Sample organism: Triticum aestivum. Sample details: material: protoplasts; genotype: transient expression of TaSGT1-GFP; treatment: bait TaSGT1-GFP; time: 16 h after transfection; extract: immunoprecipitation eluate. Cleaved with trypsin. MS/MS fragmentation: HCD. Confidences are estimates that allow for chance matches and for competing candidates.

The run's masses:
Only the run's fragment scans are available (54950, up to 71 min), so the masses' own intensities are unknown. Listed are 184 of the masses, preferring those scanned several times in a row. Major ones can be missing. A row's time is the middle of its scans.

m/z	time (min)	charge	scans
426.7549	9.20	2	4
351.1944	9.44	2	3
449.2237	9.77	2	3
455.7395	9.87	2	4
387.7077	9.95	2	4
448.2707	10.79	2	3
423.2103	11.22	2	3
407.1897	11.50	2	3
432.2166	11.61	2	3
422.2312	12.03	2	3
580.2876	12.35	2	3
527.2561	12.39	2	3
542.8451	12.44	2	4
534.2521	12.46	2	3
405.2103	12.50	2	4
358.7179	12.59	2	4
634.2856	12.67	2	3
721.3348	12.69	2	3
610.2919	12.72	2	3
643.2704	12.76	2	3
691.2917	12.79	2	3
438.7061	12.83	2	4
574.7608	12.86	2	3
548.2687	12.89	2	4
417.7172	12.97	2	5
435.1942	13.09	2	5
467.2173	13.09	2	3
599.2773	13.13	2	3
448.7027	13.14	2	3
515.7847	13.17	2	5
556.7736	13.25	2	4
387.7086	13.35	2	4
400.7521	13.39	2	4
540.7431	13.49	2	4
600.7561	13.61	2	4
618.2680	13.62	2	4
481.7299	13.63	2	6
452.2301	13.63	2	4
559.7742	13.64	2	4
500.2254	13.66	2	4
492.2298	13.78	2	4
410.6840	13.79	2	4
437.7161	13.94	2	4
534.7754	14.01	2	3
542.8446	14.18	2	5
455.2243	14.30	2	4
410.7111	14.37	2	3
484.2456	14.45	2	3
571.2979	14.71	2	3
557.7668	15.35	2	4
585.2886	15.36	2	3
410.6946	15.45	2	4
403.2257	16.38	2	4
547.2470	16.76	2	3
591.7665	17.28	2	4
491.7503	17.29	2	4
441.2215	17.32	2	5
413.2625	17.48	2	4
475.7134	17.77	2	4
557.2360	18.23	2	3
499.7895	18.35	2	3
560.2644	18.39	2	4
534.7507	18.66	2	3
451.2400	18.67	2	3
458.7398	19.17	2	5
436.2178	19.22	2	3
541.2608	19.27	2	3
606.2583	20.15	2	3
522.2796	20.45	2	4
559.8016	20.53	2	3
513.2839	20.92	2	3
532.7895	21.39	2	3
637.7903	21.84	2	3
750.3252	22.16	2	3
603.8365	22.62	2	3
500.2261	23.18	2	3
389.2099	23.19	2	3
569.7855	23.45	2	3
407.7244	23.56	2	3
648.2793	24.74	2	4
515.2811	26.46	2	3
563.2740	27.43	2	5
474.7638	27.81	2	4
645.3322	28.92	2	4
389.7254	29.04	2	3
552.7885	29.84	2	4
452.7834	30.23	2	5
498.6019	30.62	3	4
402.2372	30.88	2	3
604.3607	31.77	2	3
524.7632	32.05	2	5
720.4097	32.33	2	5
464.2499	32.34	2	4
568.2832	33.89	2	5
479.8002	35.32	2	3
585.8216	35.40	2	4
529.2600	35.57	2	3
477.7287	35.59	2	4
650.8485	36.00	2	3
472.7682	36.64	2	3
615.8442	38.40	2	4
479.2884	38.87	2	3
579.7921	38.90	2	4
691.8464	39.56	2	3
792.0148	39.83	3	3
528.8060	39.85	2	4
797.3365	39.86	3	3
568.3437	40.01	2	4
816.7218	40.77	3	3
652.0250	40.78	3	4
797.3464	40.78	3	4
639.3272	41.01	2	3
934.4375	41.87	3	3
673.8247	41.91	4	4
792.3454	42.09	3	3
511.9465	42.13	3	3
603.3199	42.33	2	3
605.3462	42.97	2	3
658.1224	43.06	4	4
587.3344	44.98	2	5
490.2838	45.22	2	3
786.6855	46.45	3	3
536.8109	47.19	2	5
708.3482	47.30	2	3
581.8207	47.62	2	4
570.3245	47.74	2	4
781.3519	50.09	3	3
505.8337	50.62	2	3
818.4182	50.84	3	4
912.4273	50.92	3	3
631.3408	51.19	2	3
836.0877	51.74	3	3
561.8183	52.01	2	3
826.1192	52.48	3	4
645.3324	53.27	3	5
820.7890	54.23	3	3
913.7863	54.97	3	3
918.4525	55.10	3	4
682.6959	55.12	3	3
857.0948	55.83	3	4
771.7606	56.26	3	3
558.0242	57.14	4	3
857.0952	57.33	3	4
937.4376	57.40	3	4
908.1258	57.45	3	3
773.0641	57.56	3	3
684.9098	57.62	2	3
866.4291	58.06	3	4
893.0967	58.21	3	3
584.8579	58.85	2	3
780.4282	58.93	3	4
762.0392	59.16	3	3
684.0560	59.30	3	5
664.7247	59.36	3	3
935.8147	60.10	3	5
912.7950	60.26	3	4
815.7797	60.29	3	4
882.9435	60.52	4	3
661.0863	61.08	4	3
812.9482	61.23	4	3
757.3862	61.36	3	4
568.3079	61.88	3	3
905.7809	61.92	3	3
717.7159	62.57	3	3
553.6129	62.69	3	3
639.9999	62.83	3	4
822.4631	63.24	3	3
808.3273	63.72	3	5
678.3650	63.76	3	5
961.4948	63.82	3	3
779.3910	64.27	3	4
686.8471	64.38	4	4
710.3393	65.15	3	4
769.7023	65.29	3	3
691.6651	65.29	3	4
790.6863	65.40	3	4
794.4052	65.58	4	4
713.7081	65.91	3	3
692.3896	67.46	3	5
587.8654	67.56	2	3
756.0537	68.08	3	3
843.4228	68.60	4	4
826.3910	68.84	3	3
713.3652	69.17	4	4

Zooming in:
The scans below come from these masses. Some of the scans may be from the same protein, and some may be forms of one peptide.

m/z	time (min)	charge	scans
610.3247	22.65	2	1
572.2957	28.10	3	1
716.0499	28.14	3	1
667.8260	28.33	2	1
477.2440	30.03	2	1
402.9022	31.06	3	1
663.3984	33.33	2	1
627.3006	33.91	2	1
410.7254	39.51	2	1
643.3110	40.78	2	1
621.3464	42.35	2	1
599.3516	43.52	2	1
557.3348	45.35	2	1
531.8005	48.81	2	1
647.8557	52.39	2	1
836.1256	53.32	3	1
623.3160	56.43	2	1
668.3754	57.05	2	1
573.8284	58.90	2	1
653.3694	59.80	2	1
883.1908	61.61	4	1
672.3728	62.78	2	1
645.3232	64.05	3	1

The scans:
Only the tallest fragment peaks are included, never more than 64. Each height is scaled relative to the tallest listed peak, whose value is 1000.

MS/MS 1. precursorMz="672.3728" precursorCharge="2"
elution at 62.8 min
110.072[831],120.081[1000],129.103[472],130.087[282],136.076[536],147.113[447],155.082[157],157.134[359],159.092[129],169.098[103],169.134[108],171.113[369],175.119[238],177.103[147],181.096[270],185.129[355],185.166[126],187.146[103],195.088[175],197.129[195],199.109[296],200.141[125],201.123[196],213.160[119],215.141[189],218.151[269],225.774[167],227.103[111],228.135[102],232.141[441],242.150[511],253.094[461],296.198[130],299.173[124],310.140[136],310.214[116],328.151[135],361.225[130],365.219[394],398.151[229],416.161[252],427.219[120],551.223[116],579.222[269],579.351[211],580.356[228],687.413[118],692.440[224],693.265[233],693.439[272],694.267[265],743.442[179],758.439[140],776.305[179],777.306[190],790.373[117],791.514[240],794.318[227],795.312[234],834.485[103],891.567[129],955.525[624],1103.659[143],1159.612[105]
Candidate: ALGFPDGLLIN(deam)GR
How sure: very strong, 98%
From: L-ascorbate oxidase (CAMPLR22A2D_LOCUS2161, A0A9R1JFF7)
Interpreted peaks:
imm(F) 120.08
y_9 955.53
b_3 242.15
y_2 232.14
a_2 157.13
b_2 185.13
y_1 175.12
y_7 743.44
y_11 1159.61

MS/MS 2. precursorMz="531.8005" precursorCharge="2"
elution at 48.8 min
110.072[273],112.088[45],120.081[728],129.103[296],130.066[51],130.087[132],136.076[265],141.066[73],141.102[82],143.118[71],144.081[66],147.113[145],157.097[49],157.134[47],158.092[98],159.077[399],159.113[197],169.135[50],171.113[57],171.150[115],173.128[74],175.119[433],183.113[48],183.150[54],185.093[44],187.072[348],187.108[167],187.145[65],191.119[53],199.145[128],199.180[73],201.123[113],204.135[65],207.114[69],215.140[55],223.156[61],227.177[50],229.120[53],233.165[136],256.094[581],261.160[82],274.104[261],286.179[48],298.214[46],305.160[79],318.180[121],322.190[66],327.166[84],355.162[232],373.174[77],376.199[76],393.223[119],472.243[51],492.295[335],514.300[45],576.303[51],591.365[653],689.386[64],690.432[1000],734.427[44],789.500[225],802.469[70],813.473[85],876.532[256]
Candidate: DASVVVVAFR
How sure: very strong, 99%
From: Fungal lipase-type domain-containing protein (CFC21_010703, A0A9R1DL97)
Interpreted peaks:
y_6 690.43
imm(F) 120.08
y_5 591.37
b_3-H2O 256.09
y_1 175.12
a_2 159.08
b_2 187.07
y_4 492.30
b_3 274.10
y_8 876.53
b_4-H2O 355.16
y_7 789.50
int(SV-CO) 159.11
int(SV) 187.11
int(VV) 199.15
int(VAF) 318.18
y_3 393.22
int(VV-CO) 171.15
y_1-NH3 158.09
y_2-NH3 305.16
b_4 373.17
y_3-NH3 376.20
int(VA-CO) 143.12
y_2 322.19
int(VA) 171.11
b_5 472.24
int(SVV) 286.18
int(VVV) 298.21
imm(R-NH3) 112.09

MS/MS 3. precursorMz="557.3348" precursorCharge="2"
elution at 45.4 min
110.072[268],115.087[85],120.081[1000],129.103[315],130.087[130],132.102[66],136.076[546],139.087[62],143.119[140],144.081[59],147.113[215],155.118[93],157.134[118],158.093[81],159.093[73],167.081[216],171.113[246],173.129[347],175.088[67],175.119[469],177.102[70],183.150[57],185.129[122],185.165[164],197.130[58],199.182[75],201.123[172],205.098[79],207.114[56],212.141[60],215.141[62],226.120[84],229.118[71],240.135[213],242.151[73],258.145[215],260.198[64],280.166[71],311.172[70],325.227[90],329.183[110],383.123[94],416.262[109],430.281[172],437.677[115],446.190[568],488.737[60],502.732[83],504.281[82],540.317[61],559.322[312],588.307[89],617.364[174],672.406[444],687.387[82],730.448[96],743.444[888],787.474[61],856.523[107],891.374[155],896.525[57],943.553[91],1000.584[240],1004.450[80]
Candidate: LGSIAIEAALR
How sure: very strong, 99%
From: Uncharacterized protein (LOC123101313, A0A3B6KFG9)
Interpreted peaks:
y_7 743.44
y_1 175.12
y_6 672.41
y_5 559.32
b_2 171.11
y_10 1000.58
b_3 258.15
b_3-H2O 240.14
y_4 430.28
a_2 143.12
int(GSIA) 329.18
y_8 856.52
y_9 943.55
y_1-NH3 158.09
y_5++ 280.17

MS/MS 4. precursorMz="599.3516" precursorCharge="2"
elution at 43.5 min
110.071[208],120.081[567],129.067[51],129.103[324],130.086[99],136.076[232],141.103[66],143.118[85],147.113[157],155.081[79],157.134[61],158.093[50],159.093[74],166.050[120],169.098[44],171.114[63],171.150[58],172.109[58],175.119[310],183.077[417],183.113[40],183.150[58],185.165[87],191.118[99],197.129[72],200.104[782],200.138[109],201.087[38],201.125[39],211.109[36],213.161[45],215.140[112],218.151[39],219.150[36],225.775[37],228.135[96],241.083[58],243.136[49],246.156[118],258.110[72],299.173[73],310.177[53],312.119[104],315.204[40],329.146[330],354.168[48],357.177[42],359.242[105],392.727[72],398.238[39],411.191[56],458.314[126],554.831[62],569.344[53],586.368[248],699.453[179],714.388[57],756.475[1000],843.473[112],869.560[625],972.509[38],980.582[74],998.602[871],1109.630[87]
Candidate: AQELGLQVLAR
How sure: very strong, 99%
From: Uncharacterized protein (LOC123101313, A0A3B6KFG9)
Interpreted peaks:
y_7 756.48
y_9 998.60
b_2 200.10
y_8 869.56
b_2-NH3 183.08
b_3 329.15
y_1 175.12
y_5 586.37
y_6 699.45
y_4 458.31
y_2 246.16
int(EL-CO) 215.14
int(QV-CO) 200.14
y_3 359.24
b_3-NH3 312.12
int(QV) 228.14
int(VL-CO) 185.17
y_10-NH3 1109.63
int(LG-CO) 143.12
y_9-H2O 980.58
int(GLQ) 299.17
int(QE) 258.11
int(LG) 171.11
y_10-H2O++ 554.83
a_2 172.11
y_5-NH3 569.34
y_1-NH3 158.09
int(EL) 243.14
int(VL) 213.16
int(GLQV) 398.24

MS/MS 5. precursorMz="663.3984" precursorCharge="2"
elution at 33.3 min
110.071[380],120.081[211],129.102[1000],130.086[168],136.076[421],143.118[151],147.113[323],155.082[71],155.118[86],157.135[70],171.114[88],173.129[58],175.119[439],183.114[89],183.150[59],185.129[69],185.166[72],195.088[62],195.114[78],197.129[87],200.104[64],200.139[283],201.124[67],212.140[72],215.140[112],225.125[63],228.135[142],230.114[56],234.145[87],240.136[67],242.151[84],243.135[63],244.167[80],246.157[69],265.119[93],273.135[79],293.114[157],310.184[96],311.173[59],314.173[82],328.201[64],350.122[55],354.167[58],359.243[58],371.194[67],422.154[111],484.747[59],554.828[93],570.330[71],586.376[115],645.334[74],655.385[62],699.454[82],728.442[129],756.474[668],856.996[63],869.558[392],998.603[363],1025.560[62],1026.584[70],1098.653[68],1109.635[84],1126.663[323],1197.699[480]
Relative to scan 4, the neutral mass is about 128.09 Da heavier. Shared peaks include that scan's y_1, y_2, y_3, y_5, y_6, y_7, y_8 and y_9. Moved by the same mass: that scan's b_2 to 328.20 (b_3 here).
Candidate: KAQELGLQVLAR
How sure: very strong, 99%
From: Uncharacterized protein (LOC123101313, A0A3B6KFG9)
Interpreted peaks:
y_7 756.47
y_11 1197.70
y_1 175.12
y_8 869.56
y_9 998.60
y_10 1126.66
b_2 200.14
int(LG-CO) 143.12
int(QV) 228.14
y_5 586.38
int(EL-CO) 215.14
b_3-H2O 310.18
y_10-H2O++ 554.83
b_2-NH3 183.11
int(LG) 171.11
y_10-NH3 1109.64
int(LQ) 242.15
y_6 699.45
b_6++ 314.17
b_5 570.33
int(LA-CO) 157.14
int(LA) 185.13
y_2 246.16
int(QEL) 371.19
int(AQ) 200.10
b_3 328.20
int(EL-H2O) 225.13
int(EL) 243.14
b_3-NH3 311.17
y_3 359.24

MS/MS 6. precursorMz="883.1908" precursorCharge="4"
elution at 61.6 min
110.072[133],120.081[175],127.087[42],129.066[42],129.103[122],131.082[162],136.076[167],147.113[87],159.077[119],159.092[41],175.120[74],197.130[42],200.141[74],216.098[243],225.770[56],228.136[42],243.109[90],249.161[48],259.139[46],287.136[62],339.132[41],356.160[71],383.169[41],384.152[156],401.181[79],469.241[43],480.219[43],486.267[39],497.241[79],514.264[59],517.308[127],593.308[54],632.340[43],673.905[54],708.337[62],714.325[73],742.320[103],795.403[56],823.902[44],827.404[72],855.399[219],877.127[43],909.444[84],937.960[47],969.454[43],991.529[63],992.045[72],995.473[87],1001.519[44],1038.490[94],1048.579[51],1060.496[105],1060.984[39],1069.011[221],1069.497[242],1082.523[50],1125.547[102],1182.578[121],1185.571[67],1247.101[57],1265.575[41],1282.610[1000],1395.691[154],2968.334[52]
Candidate: unknown

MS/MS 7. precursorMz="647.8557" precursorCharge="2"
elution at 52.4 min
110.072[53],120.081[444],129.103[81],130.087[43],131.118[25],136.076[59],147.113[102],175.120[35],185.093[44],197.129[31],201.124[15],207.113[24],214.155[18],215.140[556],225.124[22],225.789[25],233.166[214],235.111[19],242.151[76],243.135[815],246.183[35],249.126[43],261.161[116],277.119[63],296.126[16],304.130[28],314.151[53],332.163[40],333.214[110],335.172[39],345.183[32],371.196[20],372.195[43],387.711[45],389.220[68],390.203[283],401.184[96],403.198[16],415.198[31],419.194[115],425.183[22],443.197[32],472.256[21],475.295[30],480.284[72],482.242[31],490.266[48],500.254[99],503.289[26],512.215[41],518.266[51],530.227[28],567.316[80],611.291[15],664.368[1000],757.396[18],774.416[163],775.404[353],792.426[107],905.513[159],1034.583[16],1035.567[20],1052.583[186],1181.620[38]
Candidate: LEFLQPSFSVK
How sure: very strong, 99%
From: Cysteine synthase (LOC123104403, A0A3B6KLP1)
Interpreted peaks:
y_6 664.37
b_2 243.14
a_2 215.14
imm(F) 120.08
y_7-NH3 775.40
b_3 390.20
int(FL-CO) 233.17
y_9 1052.58
y_7-H2O 774.42
y_8 905.51
int(FL) 261.16
int(PSFS) 419.19
y_3 333.21
y_7 792.43
y_1 147.11
y_1-H2O 129.10
y_5 567.32
int(LQ) 242.15
y_4 480.28
int(FLQ) 389.22
int(EF) 277.12
int(PSF-H2O) 314.15
int(EFLQ) 518.27
y_7-H2O++ 387.71
int(PS) 185.09
y_1-NH3 130.09
int(EF-CO) 249.13
b_3-H2O 372.20
int(PSF) 332.16
y_10 1181.62
y_2 246.18
a_4 475.30
b_4 503.29
int(SF-CO) 207.11
b_2-H2O 225.12
int(SF) 235.11
int(LQ-CO) 214.16

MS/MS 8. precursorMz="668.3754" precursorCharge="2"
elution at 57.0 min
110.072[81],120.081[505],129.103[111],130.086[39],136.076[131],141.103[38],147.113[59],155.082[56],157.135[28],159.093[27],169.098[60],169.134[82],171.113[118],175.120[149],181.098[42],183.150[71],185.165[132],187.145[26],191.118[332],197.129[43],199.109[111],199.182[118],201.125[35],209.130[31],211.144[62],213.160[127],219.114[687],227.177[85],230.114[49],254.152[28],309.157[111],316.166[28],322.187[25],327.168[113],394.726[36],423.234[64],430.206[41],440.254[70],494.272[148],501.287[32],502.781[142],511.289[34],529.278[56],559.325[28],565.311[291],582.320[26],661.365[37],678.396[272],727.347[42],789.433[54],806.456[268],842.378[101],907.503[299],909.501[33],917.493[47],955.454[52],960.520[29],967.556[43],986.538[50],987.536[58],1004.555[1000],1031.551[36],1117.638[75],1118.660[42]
Candidate: FALPTQLAATFR
How sure: very strong, 99%
From: Peptidase A1 domain-containing protein (CFC21_007356, A0A9R1DDT8)
Interpreted peaks:
y_9 1004.56
b_2 219.11
imm(F) 120.08
a_2 191.12
y_8 907.50
y_5 565.31
y_6 678.40
y_7 806.46
y_1 175.12
y_4 494.27
y_9++ 502.78
int(PT-CO) 171.11
int(PTQ) 327.17
int(PTQ-H2O) 309.16
int(PT) 199.11
y_10 1117.64
int(LP-CO) 183.15
int(LPTQ) 440.25
y_3 423.23
int(LP) 211.14
y_9-NH3 987.54
y_7-NH3 789.43
y_9-H2O 986.54
int(TQ) 230.11
int(PT-H2O) 181.10
y_6-NH3 661.37
y_7-H2O++ 394.73
int(PTQLA) 511.29
y_10++ 559.33
y_2 322.19

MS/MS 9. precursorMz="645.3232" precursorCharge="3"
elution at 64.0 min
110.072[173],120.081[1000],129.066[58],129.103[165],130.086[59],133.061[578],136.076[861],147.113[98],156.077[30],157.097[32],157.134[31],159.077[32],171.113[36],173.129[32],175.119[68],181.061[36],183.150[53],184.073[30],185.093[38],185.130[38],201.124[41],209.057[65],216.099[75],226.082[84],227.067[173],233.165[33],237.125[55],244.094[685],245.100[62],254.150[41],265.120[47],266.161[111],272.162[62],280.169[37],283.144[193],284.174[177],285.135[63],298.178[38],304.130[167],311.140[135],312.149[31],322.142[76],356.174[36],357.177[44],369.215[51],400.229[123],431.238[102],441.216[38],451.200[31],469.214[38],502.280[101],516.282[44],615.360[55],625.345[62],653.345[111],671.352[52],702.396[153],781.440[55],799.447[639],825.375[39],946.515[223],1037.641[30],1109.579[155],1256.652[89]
Candidate: DQIGTYFYFPSLAFHK
How sure: very strong, 99%
From: L-ascorbate oxidase (CAMPLR22A2D_LOCUS2161, A0A9R1JFF7)
Interpreted peaks:
imm(F) 120.08
imm(Y) 136.08
b_2 244.09
y_7 799.45
y_8 946.52
int(YF-CO) 283.14
y_2 284.17
imm(H) 110.07
b_2-NH3 227.07
int(GTY-H2O) 304.13
y_1-H2O 129.10
y_9 1109.58
y_6 702.40
int(YF) 311.14
y_7++ 400.23
y_2-H2O 266.16
int(PSLAFH) 653.35
y_3 431.24
y_4 502.28
y_1 147.11
y_10 1256.65
b_2-H2O 226.08
int(GTY) 322.14
a_2 216.10
int(FH) 285.14
int(IGT) 272.16
y_1-NH3 130.09
y_7-H2O 781.44
int(TY-CO) 237.13
y_5 615.36
int(PSLA) 369.22
int(TY) 265.12
b_3 357.18
int(PSLAF) 516.28
int(IGT-H2O) 254.15
int(SL) 201.12
b_7 825.38
int(PSL) 298.18
int(LA) 185.13
int(PS) 185.09
int(AFH) 356.17
int(IG) 171.11
int(GT) 159.08
int(PS-CO) 157.10
int(SL-CO) 173.13
int(LA-CO) 157.13

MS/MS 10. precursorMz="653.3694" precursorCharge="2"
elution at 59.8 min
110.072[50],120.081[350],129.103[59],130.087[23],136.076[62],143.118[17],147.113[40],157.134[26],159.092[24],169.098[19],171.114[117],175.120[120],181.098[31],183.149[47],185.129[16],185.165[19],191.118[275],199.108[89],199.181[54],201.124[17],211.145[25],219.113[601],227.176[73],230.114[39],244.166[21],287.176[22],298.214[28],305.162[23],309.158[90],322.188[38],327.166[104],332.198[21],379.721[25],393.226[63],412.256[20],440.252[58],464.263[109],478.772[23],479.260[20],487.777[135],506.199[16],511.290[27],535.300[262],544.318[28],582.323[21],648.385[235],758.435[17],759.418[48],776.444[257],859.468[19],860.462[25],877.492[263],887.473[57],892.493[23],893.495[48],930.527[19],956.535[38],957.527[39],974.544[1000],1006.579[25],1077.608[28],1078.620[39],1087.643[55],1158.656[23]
Candidate: FALPTQLAAAFR
How sure: very strong, 99%
From: a variant or close relative of Peptidase A1 domain-containing protein (CFC21_007356, A0A9R1DDT8)
Interpreted peaks:
y_9 974.54
b_2 219.11
imm(F) 120.08
a_2 191.12
y_8 877.49
y_5 535.30
y_7 776.44
y_6 648.39
y_9++ 487.78
y_1 175.12
int(PT-CO) 171.11
y_4 464.26
int(PTQ) 327.17
int(PTQ-H2O) 309.16
int(PT) 199.11
y_3 393.23
int(LPTQ) 440.25
y_7-NH3 759.42
int(LP-CO) 183.15
int(TQ) 230.11
y_9-NH3 957.53
y_9-H2O 956.54
y_2 322.19
int(PT-H2O) 181.10
y_10++ 544.32
int(PTQLA) 511.29
int(AL-CO) 157.13
int(LP) 211.15
y_8-NH3 860.46
y_2-NH3 305.16
y_9-H2O++ 478.77
y_11 1158.66
int(PTQLAA) 582.32
b_3 332.20
y_9-NH3++ 479.26
int(AL) 185.13

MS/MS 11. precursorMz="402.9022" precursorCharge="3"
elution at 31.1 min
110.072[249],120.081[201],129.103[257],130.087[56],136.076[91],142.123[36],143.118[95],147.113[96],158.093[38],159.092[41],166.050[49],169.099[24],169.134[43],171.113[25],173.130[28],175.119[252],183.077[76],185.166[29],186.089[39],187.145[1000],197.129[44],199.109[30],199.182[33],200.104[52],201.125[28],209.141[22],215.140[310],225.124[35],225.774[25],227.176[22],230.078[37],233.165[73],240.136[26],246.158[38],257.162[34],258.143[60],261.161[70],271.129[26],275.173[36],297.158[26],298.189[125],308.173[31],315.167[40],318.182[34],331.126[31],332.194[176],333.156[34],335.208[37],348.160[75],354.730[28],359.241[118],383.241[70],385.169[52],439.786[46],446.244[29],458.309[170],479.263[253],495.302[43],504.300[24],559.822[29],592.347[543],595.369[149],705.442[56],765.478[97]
Candidate: AQELGLHVLAR
How sure: very strong, 99%
From: a variant or close relative of Uncharacterized protein (LOC123101313, A0A3B6KFG9)
Interpreted peaks:
y_1 175.12
imm(H) 110.07
y_4 458.31
y_5 595.37
y_5++ 298.19
y_3 359.24
y_7 765.48
b_2-NH3 183.08
y_7++ 383.24
b_2 200.10
y_8++ 439.79
y_9-H2O++ 495.30
y_1-NH3 158.09
y_2 246.16
int(GLH) 308.17
y_10-NH3++ 559.82
y_6++ 354.73
y_9++ 504.30

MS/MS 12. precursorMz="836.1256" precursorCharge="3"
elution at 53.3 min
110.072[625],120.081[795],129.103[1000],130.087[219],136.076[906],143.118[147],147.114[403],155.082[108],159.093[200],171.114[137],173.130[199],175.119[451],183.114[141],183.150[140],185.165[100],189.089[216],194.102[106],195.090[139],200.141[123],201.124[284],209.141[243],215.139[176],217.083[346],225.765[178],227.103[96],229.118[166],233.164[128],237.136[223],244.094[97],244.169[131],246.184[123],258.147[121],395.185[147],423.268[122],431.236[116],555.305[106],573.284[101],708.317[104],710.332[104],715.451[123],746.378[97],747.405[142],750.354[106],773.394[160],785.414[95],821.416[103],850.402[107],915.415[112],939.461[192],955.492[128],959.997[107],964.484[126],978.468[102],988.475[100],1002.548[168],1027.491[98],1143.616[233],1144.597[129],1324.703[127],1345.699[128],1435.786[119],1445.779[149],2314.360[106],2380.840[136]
Candidate: not identified

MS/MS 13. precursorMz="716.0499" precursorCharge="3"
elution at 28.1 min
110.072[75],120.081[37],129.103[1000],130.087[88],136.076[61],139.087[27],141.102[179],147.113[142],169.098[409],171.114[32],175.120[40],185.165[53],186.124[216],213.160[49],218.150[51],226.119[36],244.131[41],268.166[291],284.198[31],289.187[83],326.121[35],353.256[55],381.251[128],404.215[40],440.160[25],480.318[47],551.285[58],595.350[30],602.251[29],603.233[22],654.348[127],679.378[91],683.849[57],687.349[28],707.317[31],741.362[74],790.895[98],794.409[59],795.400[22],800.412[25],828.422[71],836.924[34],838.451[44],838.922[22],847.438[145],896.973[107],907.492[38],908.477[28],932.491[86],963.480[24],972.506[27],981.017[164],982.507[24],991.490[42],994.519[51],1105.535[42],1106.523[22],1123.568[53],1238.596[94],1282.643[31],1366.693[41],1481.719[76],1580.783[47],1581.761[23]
Candidate: GKPAVLVDKDESLDKFDAAK
How sure: very strong, 99%
From: Uncharacterized protein (LOC123101313, A0A3B6KFG9)
Interpreted peaks:
y_1-H2O 129.10
b_2-NH3 169.10
int(PAV) 268.17
b_2 186.12
y_18++ 981.02
y_15++ 847.44
y_1 147.11
int(PAVL) 381.25
y_18+++ 654.35
y_16++ 896.97
y_14++ 790.90
y_11 1238.60
y_6 679.38
y_1-NH3 130.09
y_17++ 932.49
y_3 289.19
y_13 1481.72
y_13++ 741.36
y_7 794.41
y_5 551.29
y_12++ 683.85
y_10 1123.57
int(VL-CO) 185.17
y_9 994.52
y_2 218.15
int(VL) 213.16
int(PAVLV) 480.32
y_14 1580.78
int(DK) 244.13
y_12 1366.69
y_4 404.22
y_8 907.49
imm(F) 120.08
int(AV) 171.11
int(AVL) 284.20
int(PAVLVD) 595.35
y_18-NH3++ 972.51
y_15-NH3++ 838.92

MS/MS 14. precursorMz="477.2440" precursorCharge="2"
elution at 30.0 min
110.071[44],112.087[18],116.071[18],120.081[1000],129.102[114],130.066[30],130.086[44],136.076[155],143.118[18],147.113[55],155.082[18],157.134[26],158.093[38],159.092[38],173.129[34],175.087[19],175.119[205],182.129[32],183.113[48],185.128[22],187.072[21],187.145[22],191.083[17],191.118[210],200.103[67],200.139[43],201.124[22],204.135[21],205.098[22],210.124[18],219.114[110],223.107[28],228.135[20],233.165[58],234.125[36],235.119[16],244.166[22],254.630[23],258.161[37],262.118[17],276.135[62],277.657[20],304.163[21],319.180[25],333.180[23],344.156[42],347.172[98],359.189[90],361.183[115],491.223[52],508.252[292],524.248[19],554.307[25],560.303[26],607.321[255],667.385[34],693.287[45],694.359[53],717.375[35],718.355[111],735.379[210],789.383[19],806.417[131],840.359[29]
Candidate: FAQVFGER
How sure: very strong, 99%
From: Serine/threonine-protein phosphatase 2A 55 kDa regulatory subunit B (LOC123156267, A0A3B6SG24)
Interpreted peaks:
imm(F) 120.08
y_4 508.25
y_5 607.32
a_2 191.12
y_6 735.38
y_1 175.12
y_7 806.42
y_3 361.18
y_6-NH3 718.36
b_2 219.11
b_3 347.17
y_6-H2O++ 359.19
int(AQ) 200.10
y_4-NH3 491.22
int(QV-CO) 200.14
y_3-NH3 344.16
y_1-NH3 158.09
y_6-H2O 717.38
a_3 319.18
y_4++ 254.63
int(FG) 205.10
y_2 304.16
int(GE) 187.07
int(QV) 228.14
y_7-NH3 789.38
imm(R-NH3) 112.09

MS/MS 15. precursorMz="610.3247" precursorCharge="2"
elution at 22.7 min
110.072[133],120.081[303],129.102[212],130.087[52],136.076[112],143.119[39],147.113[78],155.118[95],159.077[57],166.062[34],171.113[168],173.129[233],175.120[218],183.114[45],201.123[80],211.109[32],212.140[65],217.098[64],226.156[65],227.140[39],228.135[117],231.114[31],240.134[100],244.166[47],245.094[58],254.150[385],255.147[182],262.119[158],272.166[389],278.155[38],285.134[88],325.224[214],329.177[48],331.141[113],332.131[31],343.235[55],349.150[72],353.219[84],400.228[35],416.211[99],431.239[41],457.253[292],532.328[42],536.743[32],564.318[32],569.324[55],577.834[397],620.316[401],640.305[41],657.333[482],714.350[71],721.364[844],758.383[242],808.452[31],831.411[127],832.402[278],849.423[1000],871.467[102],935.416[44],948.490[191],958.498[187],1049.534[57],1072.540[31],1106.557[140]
Candidate: LGTVQTYGQPR
How sure: very strong, 99%
From: Fungal lipase-type domain-containing protein (CFC21_010703, A0A9R1DL97)
Interpreted peaks:
y_7 849.42
y_6 721.36
y_5 620.32
b_3-H2O 254.15
y_4 457.25
y_7-NH3 832.40
int(TV-CO) 173.13
y_1 175.12
y_2-NH3 255.15
b_2 171.11
y_10 1106.56
y_7-H2O 831.41
int(VQ) 228.14
imm(Y) 136.08
y_7-H2O++ 416.21
b_4-H2O 353.22
int(TV) 201.12
int(YGQ) 349.15
int(GT) 159.08
y_9 1049.53
a_3 244.17
int(TV-H2O) 183.11
a_2 143.12
y_3 400.23

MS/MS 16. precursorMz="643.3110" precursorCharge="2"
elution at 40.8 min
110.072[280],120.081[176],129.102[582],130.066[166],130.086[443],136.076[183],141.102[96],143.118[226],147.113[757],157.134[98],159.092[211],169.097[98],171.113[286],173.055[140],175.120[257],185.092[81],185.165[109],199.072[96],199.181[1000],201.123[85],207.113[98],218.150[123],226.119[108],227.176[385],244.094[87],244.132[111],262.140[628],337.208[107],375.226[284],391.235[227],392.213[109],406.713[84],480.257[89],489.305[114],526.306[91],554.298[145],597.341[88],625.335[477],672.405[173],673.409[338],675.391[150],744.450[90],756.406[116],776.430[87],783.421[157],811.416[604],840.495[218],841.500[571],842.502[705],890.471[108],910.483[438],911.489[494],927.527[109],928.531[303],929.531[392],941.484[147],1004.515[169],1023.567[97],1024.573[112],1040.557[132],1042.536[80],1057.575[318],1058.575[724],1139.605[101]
Candidate: DGATGQYLTGFR
How sure: strong, 85%
From: Peptidase A1 domain-containing protein (CFC21_007356, A0A9R1DDT8)
Interpreted peaks:
y_1 175.12
imm(Y) 136.08
imm(F) 120.08
y_8 941.48
b_2 173.06
y_6 756.41
y_4 480.26
b_3 244.09
y_9 1042.54

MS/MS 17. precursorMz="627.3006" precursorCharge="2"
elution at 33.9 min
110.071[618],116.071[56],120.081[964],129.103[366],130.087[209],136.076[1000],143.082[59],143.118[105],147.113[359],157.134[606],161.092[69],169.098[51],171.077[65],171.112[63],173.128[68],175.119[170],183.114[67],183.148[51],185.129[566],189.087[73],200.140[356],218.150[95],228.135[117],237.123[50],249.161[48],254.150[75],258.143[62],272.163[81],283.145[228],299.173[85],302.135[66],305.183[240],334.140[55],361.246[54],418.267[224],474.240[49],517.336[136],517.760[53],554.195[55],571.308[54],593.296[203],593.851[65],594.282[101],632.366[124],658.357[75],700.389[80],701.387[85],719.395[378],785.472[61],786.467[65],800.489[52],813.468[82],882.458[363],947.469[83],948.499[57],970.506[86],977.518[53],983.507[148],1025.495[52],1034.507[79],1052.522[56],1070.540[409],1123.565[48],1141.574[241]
Candidate: no reliable match

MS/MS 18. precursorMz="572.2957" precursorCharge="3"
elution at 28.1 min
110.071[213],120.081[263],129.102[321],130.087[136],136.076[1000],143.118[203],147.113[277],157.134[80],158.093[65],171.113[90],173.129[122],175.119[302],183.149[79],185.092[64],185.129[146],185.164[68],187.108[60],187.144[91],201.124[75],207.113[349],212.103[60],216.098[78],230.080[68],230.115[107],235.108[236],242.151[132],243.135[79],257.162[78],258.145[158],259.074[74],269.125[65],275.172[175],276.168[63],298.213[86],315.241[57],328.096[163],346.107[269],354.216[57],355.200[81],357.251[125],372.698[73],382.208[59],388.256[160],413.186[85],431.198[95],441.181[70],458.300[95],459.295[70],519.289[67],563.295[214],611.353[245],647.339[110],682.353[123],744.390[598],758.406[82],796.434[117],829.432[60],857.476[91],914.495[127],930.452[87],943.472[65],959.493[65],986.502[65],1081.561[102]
Candidate: YAVNSVSHVNADTPLK
How sure: strong, 90%
From: L-ascorbate oxidase (CAMPLR22A2D_LOCUS2161, A0A9R1JFF7)
Interpreted peaks:
imm(Y) 136.08
a_2 207.11
y_1-H2O 129.10
y_1 147.11
b_2 235.11
imm(H) 110.07
y_1-NH3 130.09
y_3 357.25
y_13-H2O++ 682.35
y_10 1081.56
y_4 458.30
b_4-NH3 431.20
y_8 857.48
y_7 758.41

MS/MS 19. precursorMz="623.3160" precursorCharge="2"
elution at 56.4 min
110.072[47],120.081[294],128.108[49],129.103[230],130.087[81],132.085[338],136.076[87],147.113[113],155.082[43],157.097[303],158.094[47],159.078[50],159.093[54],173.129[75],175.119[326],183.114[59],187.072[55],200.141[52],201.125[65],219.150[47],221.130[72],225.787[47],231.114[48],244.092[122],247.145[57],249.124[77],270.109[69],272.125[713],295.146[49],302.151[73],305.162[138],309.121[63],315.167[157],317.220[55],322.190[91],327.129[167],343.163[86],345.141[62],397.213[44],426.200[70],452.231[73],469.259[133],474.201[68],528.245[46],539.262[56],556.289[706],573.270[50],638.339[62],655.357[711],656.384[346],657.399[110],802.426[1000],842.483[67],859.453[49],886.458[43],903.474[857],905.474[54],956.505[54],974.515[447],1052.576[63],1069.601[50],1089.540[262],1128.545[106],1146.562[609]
Candidate: VGDATFVSFFR
How sure: very strong, 99%
From: Fungal lipase-type domain-containing protein (CFC21_010703, A0A9R1DL97)
Interpreted peaks:
y_6 802.43
y_7 903.47
b_3 272.13
y_5 655.36
y_4 556.29
y_10 1146.56
y_8 974.52
y_1 175.12
b_2 157.10
imm(F) 120.08
y_9 1089.54
a_2 129.10
a_4 315.17
y_2-NH3 305.16
y_3 469.26
int(GDA) 244.09
y_10-H2O 1128.55
y_2 322.19
b_4 343.16
int(TF) 249.12
int(TF-CO) 221.13
b_5-H2O 426.20
int(GDAT) 345.14
int(FV) 247.15
y_4-NH3 539.26
int(DA) 187.07
y_8-H2O 956.51
b_6-H2O 573.27
int(DA-CO) 159.08
int(FF) 295.15
int(TF-H2O) 231.11
int(FV-CO) 219.15
y_1-NH3 158.09

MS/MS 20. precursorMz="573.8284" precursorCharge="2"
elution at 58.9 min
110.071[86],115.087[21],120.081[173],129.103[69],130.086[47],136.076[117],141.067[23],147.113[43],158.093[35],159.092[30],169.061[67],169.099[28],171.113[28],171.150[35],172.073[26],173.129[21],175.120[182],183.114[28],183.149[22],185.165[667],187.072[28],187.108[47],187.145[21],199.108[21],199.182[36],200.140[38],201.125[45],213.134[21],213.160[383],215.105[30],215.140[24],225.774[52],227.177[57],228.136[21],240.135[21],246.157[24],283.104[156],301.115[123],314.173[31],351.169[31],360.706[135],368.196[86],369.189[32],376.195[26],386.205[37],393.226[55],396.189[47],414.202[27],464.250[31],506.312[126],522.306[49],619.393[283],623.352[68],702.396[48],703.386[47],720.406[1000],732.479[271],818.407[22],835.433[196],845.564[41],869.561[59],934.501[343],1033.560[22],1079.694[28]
Candidate: LVVDPTSLFR
How sure: very strong, 99%
From: Sulfotransferase (CFC21_103258, A0A3B6U4S9)
Interpreted peaks:
y_6 720.41
a_2 185.17
b_2 213.16
y_8 934.50
y_7 835.43
y_1 175.12
imm(F) 120.08
y_6++ 360.71
y_5 623.35
y_4 522.31
y_6-H2O 702.40
int(VD-CO) 187.11
y_6-NH3 703.39
int(SL) 201.13
y_1-NH3 158.09
int(VVD) 314.17
int(VD) 215.11
int(SL-H2O) 183.11
int(PT-CO) 171.11
y_7-NH3 818.41
int(SL-CO) 173.13
int(PT) 199.11

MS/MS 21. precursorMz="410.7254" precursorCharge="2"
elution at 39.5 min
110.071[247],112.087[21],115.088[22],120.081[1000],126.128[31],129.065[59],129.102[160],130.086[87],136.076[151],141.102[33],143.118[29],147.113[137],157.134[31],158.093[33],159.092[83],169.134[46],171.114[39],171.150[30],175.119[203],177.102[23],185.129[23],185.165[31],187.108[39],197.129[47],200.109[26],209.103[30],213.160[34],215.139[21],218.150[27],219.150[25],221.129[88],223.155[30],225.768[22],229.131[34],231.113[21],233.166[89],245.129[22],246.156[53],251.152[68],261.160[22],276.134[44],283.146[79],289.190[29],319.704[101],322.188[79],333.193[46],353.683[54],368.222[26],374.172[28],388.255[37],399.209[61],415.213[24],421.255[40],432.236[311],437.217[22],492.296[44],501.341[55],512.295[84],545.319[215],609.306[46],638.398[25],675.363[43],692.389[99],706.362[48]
Candidate: GAFLWAR
How sure: strong, 85%
From: Fungal lipase-type domain-containing protein (CFC21_010703, A0A9R1DL97)
Interpreted peaks:
imm(F) 120.08
y_3 432.24
y_4 545.32
y_1 175.12
y_5 692.39
int(FL-CO) 233.17
imm(W) 159.09
b_2 129.07
y_2 246.16
b_3 276.13
y_5-NH3 675.36
y_2-NH3 229.13
y_1-NH3 158.09
y_3-NH3 415.21
int(FL) 261.16
imm(R-NH3) 112.09

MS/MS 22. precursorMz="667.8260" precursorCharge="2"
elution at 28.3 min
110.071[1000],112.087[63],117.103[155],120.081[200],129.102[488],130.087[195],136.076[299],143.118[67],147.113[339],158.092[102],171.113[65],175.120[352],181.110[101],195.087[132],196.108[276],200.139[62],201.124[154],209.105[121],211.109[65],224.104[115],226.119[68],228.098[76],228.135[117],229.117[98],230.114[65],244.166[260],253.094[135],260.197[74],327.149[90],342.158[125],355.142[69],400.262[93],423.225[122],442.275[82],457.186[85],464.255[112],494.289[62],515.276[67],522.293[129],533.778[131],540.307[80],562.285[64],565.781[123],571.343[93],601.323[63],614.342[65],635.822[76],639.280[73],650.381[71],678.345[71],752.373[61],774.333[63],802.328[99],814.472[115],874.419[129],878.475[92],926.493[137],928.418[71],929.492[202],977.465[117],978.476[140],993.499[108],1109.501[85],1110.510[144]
Candidate: FGHDSLVDGM(ox)LK
How sure: very strong, 99%
From: Uncharacterized protein (LOC123101313, A0A3B6KFG9)
Interpreted peaks:
imm(H) 110.07
y_1-H2O 129.10
y_1 147.11
y_9-CH4SO 929.49
imm(F) 120.08
y_1-NH3 130.09
y_10-CH4SO++ 533.78
b_3 342.16
y_10++ 565.78
y_8-CH4SO 814.47
y_4 464.26
y_9 993.50
y_8 878.48
b_4 457.19
parent-CH4SO++ 635.82
y_2 260.20
y_6 678.35
b_9 928.42

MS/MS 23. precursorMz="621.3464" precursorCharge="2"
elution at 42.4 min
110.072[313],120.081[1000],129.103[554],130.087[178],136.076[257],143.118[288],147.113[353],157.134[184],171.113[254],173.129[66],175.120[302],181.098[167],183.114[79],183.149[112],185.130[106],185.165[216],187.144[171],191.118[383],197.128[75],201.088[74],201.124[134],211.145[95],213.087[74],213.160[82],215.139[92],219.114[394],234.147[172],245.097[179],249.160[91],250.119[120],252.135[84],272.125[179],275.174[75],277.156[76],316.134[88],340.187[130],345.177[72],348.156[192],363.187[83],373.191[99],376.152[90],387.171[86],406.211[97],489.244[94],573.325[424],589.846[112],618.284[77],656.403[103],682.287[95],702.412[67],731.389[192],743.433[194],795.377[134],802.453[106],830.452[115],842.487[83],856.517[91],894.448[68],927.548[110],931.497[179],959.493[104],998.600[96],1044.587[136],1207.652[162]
Candidate: none found

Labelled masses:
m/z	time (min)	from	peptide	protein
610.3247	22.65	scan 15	LGTVQTYGQPR	Fungal lipase-type domain-containing protein (A0A9R1DL97)
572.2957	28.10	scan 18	YAVNSVSHVNADTPLK	L-ascorbate oxidase (A0A9R1JFF7)
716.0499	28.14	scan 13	GKPAVLVDKDESLDKFDAAK	Uncharacterized protein (A0A3B6KFG9)
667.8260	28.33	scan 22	FGHDSLVDGM(ox)LK	Uncharacterized protein (A0A3B6KFG9)
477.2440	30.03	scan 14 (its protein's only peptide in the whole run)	FAQVFGER	Serine/threonine-protein phosphatase 2A 55 kDa regulatory subunit B (A0A3B6SG24) (rests on one peptide)
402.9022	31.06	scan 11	AQELGLHVLAR	a variant or close relative of Uncharacterized protein (A0A3B6KFG9)
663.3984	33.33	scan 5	KAQELGLQVLAR	Uncharacterized protein (A0A3B6KFG9)
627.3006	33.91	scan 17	unknown	-
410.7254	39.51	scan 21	GAFLWAR	Fungal lipase-type domain-containing protein (A0A9R1DL97)
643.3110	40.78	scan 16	DGATGQYLTGFR	Peptidase A1 domain-containing protein (A0A9R1DDT8)
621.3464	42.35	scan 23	unknown	-
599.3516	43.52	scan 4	AQELGLQVLAR	Uncharacterized protein (A0A3B6KFG9)
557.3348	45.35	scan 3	LGSIAIEAALR	Uncharacterized protein (A0A3B6KFG9)
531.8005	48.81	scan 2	DASVVVVAFR	Fungal lipase-type domain-containing protein (A0A9R1DL97)
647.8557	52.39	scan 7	LEFLQPSFSVK	Cysteine synthase (A0A3B6KLP1)
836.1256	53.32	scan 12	unknown	-
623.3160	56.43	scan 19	VGDATFVSFFR	Fungal lipase-type domain-containing protein (A0A9R1DL97)
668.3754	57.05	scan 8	FALPTQLAATFR	Peptidase A1 domain-containing protein (A0A9R1DDT8)
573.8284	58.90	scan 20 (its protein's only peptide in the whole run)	LVVDPTSLFR	Sulfotransferase (A0A3B6U4S9) (rests on one peptide)
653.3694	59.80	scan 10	FALPTQLAAAFR	a variant or close relative of Peptidase A1 domain-containing protein (A0A9R1DDT8)
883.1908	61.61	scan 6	unknown	-
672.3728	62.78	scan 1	ALGFPDGLLIN(deam)GR	L-ascorbate oxidase (A0A9R1JFF7)
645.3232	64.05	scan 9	DQIGTYFYFPSLAFHK	L-ascorbate oxidase (A0A9R1JFF7)

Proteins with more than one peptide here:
- Scans 1, 9 and 18: 3 peptides of L-ascorbate oxidase (CAMPLR22A2D_LOCUS2161, A0A9R1JFF7). These scans cover residues 122-137, 188-200 and 369-384 of its 545 residues.
- Scans 2, 15, 19 and 21: 4 peptides of Fungal lipase-type domain-containing protein (CFC21_010703, A0A9R1DL97). These scans cover residues 242-251, 367-388 and 467-473 of its 519 residues.
- Scans 3, 4, 5, 11, 13 and 22: 6 peptides of Uncharacterized protein (LOC123101313, A0A3B6KFG9) or of its close relatives.
- Scans 8, 10 and 16: 3 peptides of Peptidase A1 domain-containing protein (CFC21_007356, A0A9R1DDT8) or of its close relatives.